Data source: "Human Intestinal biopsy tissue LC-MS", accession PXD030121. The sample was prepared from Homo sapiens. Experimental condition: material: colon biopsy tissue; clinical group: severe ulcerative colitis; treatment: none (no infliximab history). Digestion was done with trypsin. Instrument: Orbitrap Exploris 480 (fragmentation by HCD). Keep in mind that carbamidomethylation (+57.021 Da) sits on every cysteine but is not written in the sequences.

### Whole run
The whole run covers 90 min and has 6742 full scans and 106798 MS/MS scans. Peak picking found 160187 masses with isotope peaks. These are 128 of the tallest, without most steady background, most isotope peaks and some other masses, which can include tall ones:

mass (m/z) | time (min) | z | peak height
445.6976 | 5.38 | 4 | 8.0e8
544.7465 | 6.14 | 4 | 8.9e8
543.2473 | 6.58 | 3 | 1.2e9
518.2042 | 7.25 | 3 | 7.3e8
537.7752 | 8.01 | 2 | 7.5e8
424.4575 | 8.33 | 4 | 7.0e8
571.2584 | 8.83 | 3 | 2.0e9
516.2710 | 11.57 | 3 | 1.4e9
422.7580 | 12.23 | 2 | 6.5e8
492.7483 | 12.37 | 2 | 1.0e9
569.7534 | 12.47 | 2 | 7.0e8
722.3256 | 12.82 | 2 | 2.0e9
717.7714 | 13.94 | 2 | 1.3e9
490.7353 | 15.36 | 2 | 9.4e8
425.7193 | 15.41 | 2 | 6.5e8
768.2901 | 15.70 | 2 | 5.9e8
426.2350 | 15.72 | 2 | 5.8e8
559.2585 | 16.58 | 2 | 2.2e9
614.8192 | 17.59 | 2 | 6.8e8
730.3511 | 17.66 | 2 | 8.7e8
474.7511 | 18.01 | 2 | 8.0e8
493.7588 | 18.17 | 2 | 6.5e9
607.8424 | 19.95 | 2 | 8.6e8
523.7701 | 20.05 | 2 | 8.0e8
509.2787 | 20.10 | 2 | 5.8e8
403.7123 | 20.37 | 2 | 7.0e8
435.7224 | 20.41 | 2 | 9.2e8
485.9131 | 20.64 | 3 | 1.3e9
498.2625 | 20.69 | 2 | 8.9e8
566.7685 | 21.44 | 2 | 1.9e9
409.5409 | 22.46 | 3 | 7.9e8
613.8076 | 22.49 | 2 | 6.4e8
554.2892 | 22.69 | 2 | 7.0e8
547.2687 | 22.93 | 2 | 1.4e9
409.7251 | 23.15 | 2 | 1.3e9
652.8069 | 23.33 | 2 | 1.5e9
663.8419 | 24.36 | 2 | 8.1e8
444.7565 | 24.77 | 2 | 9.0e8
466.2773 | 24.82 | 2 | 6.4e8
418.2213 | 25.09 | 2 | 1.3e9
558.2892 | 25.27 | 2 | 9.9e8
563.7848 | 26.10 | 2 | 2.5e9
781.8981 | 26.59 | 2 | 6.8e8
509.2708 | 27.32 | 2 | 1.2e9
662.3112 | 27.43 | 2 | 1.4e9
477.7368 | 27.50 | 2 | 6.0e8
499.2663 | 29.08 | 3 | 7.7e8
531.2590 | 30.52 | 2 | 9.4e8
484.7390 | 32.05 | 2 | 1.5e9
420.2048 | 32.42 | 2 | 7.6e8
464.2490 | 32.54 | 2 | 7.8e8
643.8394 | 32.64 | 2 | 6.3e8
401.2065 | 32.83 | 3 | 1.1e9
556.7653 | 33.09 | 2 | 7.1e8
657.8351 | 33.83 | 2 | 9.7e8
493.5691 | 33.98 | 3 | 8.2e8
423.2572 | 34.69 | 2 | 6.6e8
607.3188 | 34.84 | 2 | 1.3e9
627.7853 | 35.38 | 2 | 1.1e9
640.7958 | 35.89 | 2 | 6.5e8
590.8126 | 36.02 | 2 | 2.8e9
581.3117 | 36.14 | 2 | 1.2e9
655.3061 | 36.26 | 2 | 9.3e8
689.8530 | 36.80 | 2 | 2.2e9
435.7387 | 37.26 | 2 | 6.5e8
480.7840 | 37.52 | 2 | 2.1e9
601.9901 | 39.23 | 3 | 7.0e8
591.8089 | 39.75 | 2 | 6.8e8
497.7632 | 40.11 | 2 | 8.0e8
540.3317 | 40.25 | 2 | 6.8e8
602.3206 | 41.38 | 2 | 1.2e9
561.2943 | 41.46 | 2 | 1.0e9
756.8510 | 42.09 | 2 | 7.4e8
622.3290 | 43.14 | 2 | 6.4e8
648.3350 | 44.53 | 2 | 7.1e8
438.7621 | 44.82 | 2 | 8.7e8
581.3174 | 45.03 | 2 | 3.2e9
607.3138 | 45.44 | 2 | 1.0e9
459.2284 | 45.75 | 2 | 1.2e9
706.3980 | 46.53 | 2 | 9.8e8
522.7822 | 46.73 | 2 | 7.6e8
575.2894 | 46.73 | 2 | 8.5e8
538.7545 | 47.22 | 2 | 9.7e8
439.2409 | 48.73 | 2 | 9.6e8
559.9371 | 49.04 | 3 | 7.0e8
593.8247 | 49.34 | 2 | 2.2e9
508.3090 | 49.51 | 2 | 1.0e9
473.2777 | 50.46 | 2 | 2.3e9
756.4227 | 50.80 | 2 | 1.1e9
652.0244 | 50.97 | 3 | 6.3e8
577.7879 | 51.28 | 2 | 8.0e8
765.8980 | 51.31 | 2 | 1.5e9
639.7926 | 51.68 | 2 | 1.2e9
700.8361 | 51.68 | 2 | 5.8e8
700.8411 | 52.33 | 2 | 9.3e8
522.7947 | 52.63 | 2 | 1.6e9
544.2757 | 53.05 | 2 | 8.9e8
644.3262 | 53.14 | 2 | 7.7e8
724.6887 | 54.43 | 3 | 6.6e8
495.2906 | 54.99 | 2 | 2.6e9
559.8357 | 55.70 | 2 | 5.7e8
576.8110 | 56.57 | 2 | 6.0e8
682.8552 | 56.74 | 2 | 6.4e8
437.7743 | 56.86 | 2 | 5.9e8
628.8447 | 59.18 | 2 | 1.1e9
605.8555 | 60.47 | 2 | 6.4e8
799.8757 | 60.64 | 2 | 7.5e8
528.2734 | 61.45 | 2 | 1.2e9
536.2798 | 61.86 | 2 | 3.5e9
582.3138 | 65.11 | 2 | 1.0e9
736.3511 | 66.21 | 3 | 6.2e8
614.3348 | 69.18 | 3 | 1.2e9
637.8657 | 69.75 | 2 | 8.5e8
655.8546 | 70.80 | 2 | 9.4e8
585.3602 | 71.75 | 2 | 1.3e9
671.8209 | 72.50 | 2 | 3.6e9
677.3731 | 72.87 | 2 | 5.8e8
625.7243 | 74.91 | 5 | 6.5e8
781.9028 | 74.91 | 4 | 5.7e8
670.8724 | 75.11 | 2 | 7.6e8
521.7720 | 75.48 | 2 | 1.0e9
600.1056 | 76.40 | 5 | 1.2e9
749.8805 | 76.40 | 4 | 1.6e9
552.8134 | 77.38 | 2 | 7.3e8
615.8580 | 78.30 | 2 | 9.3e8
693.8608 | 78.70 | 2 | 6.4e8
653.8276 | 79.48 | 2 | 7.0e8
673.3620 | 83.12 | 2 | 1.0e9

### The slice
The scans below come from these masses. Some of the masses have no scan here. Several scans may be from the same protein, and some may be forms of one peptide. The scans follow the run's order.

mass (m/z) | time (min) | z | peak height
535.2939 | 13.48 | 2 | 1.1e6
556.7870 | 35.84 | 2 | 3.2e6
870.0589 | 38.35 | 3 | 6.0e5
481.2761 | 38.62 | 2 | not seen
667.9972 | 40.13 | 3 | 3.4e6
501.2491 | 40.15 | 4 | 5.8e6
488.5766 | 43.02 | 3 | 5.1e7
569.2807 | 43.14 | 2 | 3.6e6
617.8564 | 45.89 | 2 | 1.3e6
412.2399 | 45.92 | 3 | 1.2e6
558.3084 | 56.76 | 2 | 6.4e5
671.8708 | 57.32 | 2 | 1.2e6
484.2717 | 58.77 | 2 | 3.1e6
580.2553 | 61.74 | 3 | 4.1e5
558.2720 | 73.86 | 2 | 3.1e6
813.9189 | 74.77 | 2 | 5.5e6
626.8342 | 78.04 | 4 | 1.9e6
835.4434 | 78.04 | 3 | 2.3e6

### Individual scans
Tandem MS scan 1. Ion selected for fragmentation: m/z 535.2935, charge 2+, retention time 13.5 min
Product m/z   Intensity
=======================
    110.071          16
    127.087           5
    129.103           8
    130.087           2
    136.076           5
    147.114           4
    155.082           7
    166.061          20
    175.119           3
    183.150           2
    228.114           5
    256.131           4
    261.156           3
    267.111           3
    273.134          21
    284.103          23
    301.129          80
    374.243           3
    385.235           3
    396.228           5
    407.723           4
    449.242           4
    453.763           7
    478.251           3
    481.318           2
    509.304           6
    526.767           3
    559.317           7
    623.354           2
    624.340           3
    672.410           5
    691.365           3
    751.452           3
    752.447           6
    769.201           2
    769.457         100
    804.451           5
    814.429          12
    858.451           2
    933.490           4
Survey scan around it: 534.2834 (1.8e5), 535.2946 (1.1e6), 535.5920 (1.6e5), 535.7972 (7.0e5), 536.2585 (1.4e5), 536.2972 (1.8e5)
Fragment assignments: y7 at 769.457 | b2 at 301.129 | a2 at 273.134 | H immonium at 110.071 | y1-H2O at 129.103 | y5 at 559.317 | y8++ at 453.763 | internal-PLGQ at 396.228 | Y immonium at 136.076 | y6 at 672.410 | y1 at 147.114 | y7++ at 385.235 | y3 at 374.243 | y2 at 261.156 | internal-PLGQLN at 623.354 | y1-NH3 at 130.087
Leading candidate: YHPLGQLNK, 99%
Source protein: Acyloxyacyl hydrolase (AOAH, P28039)

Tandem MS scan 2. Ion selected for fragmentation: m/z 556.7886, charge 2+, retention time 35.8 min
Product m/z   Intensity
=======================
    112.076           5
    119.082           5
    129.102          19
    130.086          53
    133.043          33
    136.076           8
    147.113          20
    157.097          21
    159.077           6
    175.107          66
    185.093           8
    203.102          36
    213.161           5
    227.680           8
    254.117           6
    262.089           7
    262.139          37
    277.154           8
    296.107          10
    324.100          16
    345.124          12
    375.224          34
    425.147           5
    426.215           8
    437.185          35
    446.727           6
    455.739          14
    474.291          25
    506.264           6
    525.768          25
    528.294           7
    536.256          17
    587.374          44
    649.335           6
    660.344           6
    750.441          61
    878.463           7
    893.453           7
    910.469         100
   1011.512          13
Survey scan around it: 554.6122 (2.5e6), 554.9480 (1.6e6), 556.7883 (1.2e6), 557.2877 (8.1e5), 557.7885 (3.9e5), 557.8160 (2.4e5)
Fragment assignments: y7 at 910.469 | a2 at 175.107 | y6 at 750.441 | y1-NH3 at 130.086 | y5 at 587.374 | y2 at 262.139 | b2 at 203.102 | internal-CYL at 437.185 | y3 at 375.224 | C(cam) immonium at 133.043 | y4 at 474.291 | y1 at 147.113 | y1-H2O at 129.102 | internal-CYLV at 536.256 | internal-CY at 324.100 | y7++ at 455.739 | y8 at 1011.512 | b3-H2O at 345.124 | internal-CY-CO at 296.107 | Y immonium at 136.076 | internal-YL at 277.154 | b2-H2O at 185.093 | y8++ at 506.264 | internal-TCY at 425.147 | internal-LV at 213.161
Leading candidate: TTCYLVIDK, 99%
Source protein: Acyloxyacyl hydrolase (AOAH, P28039)

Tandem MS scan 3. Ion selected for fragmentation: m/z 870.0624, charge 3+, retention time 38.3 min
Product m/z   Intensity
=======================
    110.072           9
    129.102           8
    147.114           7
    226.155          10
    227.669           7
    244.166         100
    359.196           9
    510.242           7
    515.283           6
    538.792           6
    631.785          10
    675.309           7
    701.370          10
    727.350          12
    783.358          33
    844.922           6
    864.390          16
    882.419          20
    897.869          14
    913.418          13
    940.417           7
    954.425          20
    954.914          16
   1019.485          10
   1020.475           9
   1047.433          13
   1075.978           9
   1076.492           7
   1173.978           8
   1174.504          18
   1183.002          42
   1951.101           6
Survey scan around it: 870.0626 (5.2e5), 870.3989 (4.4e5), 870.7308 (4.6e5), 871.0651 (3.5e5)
Fragment assignments: y2 at 244.166 | b20++ at 1183.002 | b6 at 783.358 | b7 at 882.419 | b16++ at 954.425 | b20-NH3++ at 1174.504 | precursor-NH3+++ at 864.390 | b15++ at 897.869 | y16++ at 913.418 | b17++ at 1047.433 | b8 at 1019.485 | y2-H2O at 226.155 | b10++ at 631.785 | y6 at 701.370 | y3 at 359.196 | H immonium at 110.072 | b18++ at 1075.978 | y1-H2O at 129.102 | b11++ at 675.309 | b8++ at 510.242 | y1 at 147.114 | y5 at 515.283
Leading candidate: RPNNWDVHQDSNCNGIWGVDPK, 99%
Source protein: Acyloxyacyl hydrolase (AOAH, P28039)

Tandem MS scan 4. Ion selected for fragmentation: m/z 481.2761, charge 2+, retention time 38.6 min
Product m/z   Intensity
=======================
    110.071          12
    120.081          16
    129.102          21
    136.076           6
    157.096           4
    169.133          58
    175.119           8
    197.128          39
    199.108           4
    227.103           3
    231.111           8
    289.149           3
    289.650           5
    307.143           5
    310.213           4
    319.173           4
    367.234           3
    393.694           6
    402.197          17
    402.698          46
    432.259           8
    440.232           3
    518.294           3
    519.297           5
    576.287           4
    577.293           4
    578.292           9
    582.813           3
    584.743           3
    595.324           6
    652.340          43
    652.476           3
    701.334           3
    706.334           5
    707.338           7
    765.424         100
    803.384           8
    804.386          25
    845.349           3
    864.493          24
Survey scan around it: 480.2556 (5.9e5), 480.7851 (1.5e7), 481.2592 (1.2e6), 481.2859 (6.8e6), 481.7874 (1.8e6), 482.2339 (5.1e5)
Fragment assignments: y7 at 765.424 | a2 at 169.133 | y6 at 652.340 | b2 at 197.128 | y8 at 864.493 | y5-NH3 at 578.292 | y1 at 175.119 | y4 at 432.259 | Y immonium at 136.076 | y5 at 595.324 | y5-NH3++ at 289.650 | y3 at 319.173 | b3 at 310.213 | b4 at 367.234
Leading candidate: PVLGYLGSR, 99%
Source protein: Superoxide dismutase [Mn], mitochondrial (SOD2, P04179)

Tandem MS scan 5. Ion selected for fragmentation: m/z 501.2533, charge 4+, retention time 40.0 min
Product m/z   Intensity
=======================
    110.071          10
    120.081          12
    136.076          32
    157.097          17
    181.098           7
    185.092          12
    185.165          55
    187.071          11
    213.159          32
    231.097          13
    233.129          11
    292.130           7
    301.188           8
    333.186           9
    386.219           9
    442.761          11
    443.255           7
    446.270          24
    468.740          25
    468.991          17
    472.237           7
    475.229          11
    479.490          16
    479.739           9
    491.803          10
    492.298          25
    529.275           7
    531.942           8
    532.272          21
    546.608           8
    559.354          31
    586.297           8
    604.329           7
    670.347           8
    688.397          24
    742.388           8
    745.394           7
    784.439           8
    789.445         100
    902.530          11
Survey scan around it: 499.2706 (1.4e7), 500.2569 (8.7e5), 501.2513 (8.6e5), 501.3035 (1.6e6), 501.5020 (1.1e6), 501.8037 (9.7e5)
Fragment assignments: no assignments
Leading candidate: not identified

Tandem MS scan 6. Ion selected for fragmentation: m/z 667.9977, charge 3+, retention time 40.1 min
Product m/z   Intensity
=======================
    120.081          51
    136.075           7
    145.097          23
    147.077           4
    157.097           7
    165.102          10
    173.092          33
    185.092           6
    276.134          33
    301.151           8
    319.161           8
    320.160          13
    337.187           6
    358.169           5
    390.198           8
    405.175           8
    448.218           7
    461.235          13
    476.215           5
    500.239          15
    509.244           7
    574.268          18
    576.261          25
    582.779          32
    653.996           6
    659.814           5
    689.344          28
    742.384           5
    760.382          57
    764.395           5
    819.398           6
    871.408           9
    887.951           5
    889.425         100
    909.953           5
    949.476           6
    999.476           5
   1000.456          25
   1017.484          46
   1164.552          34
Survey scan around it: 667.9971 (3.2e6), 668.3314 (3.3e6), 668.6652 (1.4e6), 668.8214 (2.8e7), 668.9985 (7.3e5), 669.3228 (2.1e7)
Fragment assignments: no assignments
Leading candidate: no reliable match

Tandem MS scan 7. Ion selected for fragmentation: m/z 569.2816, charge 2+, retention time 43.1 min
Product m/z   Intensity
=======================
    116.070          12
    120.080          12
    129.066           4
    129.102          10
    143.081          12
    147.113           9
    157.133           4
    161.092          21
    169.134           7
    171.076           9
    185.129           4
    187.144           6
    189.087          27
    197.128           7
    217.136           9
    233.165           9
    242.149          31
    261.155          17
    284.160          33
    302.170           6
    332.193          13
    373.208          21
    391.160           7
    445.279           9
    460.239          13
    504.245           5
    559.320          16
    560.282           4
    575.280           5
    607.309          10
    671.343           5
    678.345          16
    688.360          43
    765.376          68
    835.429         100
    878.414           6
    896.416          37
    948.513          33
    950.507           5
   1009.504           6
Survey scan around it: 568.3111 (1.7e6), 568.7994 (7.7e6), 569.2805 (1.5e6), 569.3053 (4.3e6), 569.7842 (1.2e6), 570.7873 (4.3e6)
Fragment assignments: y7 at 765.376 | y8 at 896.416 | b3 at 242.149 | y3 at 373.208 | y6 at 678.345 | y4 at 460.239 | F immonium at 120.080 | y5 at 607.309 | y1-H2O at 129.102 | y1 at 147.113 | y9 at 1009.504 | y8-H2O at 878.414 | precursor-H2O++ at 560.282 | b2 at 129.066
Leading candidate: GALMSAFSPEK, 99%
Source protein: Thromboxane-A synthase (TBXAS1, P24557)

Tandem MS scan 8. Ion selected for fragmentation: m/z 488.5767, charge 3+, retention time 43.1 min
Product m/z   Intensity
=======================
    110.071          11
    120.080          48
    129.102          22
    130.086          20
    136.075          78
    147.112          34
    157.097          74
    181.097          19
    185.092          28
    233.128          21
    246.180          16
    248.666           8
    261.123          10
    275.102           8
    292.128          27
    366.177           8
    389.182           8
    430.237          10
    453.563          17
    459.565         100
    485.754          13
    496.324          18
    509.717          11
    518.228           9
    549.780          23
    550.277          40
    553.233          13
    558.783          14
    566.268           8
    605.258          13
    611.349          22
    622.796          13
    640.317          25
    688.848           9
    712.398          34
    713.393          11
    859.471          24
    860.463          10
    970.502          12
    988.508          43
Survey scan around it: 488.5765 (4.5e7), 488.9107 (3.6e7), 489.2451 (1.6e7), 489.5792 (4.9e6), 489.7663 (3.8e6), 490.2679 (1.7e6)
Fragment assignments: y11+++ at 459.565 | Y immonium at 136.075 | a2 at 157.097 | F immonium at 120.080 | y8 at 988.508 | y9-NH3++ at 550.277 | y1 at 147.112 | y6 at 712.398 | b2 at 185.092 | internal-YQ at 292.128 | y10++ at 640.317 | y7 at 859.471 | y9-H2O++ at 549.780 | y1-H2O at 129.102 | y5 at 611.349 | internal-PY-CO at 233.128 | y1-NH3 at 130.086 | y4 at 496.324 | y2 at 246.180 | y9++ at 558.783 | b9++ at 553.233 | b5 at 605.258 | y8-H2O++ at 485.754 | y8-H2O at 970.502 | H immonium at 110.071 | y7++ at 430.237 | internal-PY at 261.123 | internal-PYQE at 518.228 | y11++ at 688.848 | y4++ at 248.666 | internal-PYQ at 389.182 | internal-DHL at 366.177
Leading candidate: SPYQEFTDHLVK, 99%
Source protein: Small ribosomal subunit protein uS5 (RPS2, P15880)

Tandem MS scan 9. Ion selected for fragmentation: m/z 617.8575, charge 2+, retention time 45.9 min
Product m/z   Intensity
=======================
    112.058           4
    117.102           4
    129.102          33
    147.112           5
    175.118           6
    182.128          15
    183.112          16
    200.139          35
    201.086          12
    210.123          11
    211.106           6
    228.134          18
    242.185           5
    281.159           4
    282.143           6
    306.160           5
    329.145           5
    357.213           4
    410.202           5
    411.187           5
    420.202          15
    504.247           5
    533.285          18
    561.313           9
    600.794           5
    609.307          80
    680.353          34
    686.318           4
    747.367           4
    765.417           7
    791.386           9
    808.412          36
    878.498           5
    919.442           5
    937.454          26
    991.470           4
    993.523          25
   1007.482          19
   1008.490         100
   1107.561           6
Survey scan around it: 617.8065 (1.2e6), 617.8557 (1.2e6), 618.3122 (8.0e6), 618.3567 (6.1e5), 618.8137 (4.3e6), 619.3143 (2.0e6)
Fragment assignments: y1-H2O at 129.102 | y8 at 993.523 | y9++ at 561.313 | y6 at 765.417 | b2 at 242.185 | y7 at 878.498 | y1 at 147.112 | b3 at 357.213
Leading candidate: LKDLFTELQK, 90%
Source protein: Integrin alpha-L (ITGAL, P20701)

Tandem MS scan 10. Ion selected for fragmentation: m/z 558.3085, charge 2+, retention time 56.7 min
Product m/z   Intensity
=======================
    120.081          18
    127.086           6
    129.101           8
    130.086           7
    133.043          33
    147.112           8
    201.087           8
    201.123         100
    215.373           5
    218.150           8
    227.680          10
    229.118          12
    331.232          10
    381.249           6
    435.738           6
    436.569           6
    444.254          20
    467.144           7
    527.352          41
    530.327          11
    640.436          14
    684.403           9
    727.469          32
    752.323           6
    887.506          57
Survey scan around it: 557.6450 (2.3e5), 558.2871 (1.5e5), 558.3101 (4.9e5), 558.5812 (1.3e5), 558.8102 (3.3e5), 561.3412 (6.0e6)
Fragment assignments: a2 at 201.123 | y8 at 887.506 | y5 at 527.352 | C(cam) immonium at 133.043 | y7 at 727.469 | y8++ at 444.254 | y6 at 640.436 | b2 at 229.118 | y3 at 331.232 | y1-H2O at 129.101 | y2 at 218.150 | y1 at 147.112 | y1-NH3 at 130.086 | y8-NH3++ at 435.738 | internal-PVLA at 381.249
Leading candidate: DICSLPVLAK, 99%
Source protein: Acyloxyacyl hydrolase (AOAH, P28039)

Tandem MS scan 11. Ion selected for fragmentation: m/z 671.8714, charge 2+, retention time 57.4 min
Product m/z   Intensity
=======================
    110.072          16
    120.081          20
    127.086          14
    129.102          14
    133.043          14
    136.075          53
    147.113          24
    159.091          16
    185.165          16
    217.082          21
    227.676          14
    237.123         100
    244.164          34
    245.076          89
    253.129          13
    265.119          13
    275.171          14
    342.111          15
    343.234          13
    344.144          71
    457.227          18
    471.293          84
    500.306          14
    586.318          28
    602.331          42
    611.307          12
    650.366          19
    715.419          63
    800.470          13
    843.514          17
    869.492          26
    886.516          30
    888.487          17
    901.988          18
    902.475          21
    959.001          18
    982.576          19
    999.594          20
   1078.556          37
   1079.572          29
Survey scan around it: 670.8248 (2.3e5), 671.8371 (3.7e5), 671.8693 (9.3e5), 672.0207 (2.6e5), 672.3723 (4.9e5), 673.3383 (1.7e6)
Fragment assignments: b2 at 245.076 | y4 at 471.293 | b3 at 344.144 | y6 at 715.419 | y5 at 602.331 | y7 at 886.516 | y7-NH3 at 869.492 | y1 at 147.113 | a2 at 217.082 | y8 at 999.594 | y8-NH3 at 982.576 | b4 at 457.227 | y2 at 275.171 | y1-H2O at 129.102 | y8++ at 500.306 | b5-NH3 at 611.307
Leading candidate: DEVLK(+43.01)IMPVQK, 90%
Source protein: Small ribosomal subunit protein uS5 (RPS2, P15880)

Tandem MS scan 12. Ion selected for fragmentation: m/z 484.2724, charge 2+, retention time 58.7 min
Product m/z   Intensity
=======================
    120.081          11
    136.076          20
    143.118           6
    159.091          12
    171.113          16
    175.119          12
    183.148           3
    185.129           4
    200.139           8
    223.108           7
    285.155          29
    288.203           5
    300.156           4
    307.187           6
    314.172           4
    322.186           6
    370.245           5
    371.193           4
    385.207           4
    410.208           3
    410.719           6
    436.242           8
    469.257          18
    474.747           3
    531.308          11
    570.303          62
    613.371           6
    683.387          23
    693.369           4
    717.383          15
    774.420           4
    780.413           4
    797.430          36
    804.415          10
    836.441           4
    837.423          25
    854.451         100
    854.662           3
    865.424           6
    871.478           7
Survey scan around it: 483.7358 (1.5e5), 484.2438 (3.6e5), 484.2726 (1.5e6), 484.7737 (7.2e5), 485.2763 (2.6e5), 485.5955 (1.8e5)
Fragment assignments: y7 at 854.451 | y4 at 570.303 | y6 at 797.430 | b3 at 285.155 | y7-NH3 at 837.423 | y5 at 683.387 | y3 at 469.257 | b2 at 171.113 | y1 at 175.119 | F immonium at 120.081 | a2 at 143.118 | y2 at 322.186 | y7-H2O at 836.441
Leading candidate: IGNLTFFR, 99%
Source protein: Thromboxane-A synthase (TBXAS1, P24557)

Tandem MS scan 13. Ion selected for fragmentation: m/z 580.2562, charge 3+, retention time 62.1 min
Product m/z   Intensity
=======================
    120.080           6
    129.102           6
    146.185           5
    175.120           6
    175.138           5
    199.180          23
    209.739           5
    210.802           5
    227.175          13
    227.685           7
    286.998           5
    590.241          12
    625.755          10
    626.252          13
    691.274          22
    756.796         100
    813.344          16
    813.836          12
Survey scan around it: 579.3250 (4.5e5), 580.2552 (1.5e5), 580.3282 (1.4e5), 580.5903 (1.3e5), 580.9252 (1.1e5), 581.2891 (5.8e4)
Fragment assignments: y13++ at 756.796 | a2 at 199.180 | y12++ at 691.274 | y14++ at 813.344 | b2 at 227.175 | y11++ isotope at 626.252 | y10++ at 590.241 | y11++ at 625.755 | y1 at 175.120
Leading candidate: LLMMAGIDDCYTSAR and a sodium ion in place of a proton (+21.982 Da), position not fixed by the fragments, 40%; something else, 60%
Source protein: Small ribosomal subunit protein uS5 (RPS2, P15880), if the peptide is right

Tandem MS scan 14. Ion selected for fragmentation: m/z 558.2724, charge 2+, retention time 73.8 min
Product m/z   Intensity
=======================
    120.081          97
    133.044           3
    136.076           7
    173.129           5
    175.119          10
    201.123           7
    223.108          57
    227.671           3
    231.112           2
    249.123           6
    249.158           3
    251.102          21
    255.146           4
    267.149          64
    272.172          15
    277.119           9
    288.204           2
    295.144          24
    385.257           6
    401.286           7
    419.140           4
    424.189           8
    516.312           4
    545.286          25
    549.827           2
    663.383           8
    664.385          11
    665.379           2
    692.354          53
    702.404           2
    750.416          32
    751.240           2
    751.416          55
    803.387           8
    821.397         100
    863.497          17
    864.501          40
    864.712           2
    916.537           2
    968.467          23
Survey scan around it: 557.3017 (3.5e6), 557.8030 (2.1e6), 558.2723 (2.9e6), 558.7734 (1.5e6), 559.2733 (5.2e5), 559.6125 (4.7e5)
Fragment assignments: y6 at 821.397 | F immonium at 120.081 | a2 at 267.149 | y5 at 692.354 | y4 at 545.286 | b2 at 295.144 | y7 at 968.467 | y2 at 272.172 | y1 at 175.119 | internal-FE at 277.119 | y6-H2O at 803.387 | b3 at 424.189 | y3 at 385.257 | internal-FE-CO at 249.123 | y2-NH3 at 255.146 | C(cam) immonium at 133.044
Leading candidate: FFEFCIPR, 99%
Source protein: Thromboxane-A synthase (TBXAS1, P24557)

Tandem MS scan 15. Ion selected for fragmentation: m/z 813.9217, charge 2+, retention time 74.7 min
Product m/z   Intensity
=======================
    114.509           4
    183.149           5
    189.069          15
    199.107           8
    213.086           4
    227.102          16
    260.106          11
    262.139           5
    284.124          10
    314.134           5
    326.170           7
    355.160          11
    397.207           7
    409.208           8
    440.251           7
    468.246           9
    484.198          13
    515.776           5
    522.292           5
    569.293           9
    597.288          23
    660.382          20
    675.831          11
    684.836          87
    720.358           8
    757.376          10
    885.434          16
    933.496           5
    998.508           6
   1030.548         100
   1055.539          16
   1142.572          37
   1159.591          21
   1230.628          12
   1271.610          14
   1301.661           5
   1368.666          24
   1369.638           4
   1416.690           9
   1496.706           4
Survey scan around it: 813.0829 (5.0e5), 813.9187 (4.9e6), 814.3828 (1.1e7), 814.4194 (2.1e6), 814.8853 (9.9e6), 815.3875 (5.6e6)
Fragment assignments: y9 at 1030.548 | y10-NH3 at 1142.572 | b6 at 597.288 | y10 at 1159.591 | y6 at 660.382 | internal-EP at 227.102 | y11 at 1230.628 | internal-PDAA at 355.160 | internal-PDA at 284.124 | y14++ at 757.376 | a6 at 569.293 | b5 at 468.246 | y13 at 1416.690 | internal-EP-CO at 199.107 | a5 at 440.251 | b4 at 397.207 | b3 at 326.170 | y9++ at 515.776 | y12 at 1301.661 | a2 at 183.149 | y8 at 933.496 | internal-PD at 213.086 | y14-NH3 at 1496.706
Leading candidate: LPDAAEPCLPGALFR, 99%
Source protein: Integrin alpha-L (ITGAL, P20701)
Probably mixed in: MGAPESGLAEYLFDK/2 at m/z 814.38, with b2 at 189.069 | b3 at 260.106 | y2 at 262.139 | y3 at 409.208 | y4 at 522.292 | y7 at 885.434 | y9 at 1055.539 | y11 at 1271.610 | y12 at 1368.666

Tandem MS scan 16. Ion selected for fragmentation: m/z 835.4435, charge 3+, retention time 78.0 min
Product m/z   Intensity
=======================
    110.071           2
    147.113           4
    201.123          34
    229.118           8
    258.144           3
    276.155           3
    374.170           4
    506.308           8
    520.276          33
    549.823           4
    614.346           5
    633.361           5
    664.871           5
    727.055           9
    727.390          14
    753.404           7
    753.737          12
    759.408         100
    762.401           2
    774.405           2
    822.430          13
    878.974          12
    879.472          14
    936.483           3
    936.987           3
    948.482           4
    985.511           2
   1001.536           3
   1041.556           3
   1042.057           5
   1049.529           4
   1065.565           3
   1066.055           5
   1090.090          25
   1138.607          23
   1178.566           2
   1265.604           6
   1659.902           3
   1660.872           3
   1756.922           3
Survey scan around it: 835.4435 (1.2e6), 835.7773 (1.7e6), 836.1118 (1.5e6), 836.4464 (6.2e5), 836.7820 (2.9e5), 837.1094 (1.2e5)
Fragment assignments: y19+++ at 759.408 | a2 at 201.123 | y4 at 520.276 | y18++ at 1090.090 | y19++ at 1138.607 | y18+++ isotope at 727.390 | y18+++ at 727.055 | b2 at 229.118 | y10 at 1265.604 | y5 at 633.361 | b18++ isotope at 1042.057 | y1 at 147.113 | y8 at 1049.529 | y7 at 948.482 | internal-PFE at 374.170 | y2 at 276.155 | b16++ isotope at 936.987 | y2-H2O at 258.144 | b18++ at 1041.556 | b16++ at 936.483 | H immonium at 110.071 | y6 at 762.401 | y9 at 1178.566
Leading candidate: DIPPILRPSLHSETWEIPFEK, 99%
Source protein: Integrin alpha-L (ITGAL, P20701)

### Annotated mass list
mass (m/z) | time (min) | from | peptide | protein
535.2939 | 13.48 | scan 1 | YHPLGQLNK | AOAH
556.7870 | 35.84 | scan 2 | TTCYLVIDK | AOAH
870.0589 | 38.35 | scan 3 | RPNNWDVHQDSNCNGIWGVDPK | AOAH
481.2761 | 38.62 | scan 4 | PVLGYLGSR | SOD2
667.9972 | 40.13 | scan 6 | unknown | -
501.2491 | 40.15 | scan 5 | unknown | -
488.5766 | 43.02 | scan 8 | SPYQEFTDHLVK | RPS2
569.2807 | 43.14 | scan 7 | GALMSAFSPEK | TBXAS1
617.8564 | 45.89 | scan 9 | LKDLFTELQK | ITGAL
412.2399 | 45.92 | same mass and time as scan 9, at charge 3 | LKDLFTELQK | ITGAL
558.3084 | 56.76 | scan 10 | DICSLPVLAK | AOAH
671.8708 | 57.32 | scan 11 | DEVLK(+43.01)IMPVQK | RPS2
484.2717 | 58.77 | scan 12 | IGNLTFFR | TBXAS1
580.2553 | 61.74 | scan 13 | LLMMAGIDDCYTSAR with a sodium ion in place of a proton (+21.982 Da); the site is not settled (only a guess) | RPS2, if the peptide is right
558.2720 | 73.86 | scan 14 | FFEFCIPR | TBXAS1
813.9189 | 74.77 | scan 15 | LPDAAEPCLPGALFR | ITGAL
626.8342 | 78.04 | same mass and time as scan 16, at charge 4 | DIPPILRPSLHSETWEIPFEK | ITGAL
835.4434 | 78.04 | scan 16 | DIPPILRPSLHSETWEIPFEK | ITGAL

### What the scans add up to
- Scans 1, 2, 3 and 10: 4 peptides of Acyloxyacyl hydrolase (AOAH, P28039). These scans cover residues 81-89, 158-167, 218-239 and 432-440 of its 575 residues.
- Scans 7, 12 and 14: 3 peptides of Thromboxane-A synthase (TBXAS1, P24557). These scans cover residues 53-60, 137-147 and 216-223 of its 533 residues.
- Scans 8 and 11: 2 peptides of Small ribosomal subunit protein uS5 (RPS2, P15880). These scans cover residues 104-114 and 264-275 of its 293 residues. Scan 13 may belong here too.
- Scans 9, 15 and 16: 3 peptides of Integrin alpha-L (ITGAL, P20701). These scans cover residues 320-329, 749-769 and 1006-1020 of its 1170 residues.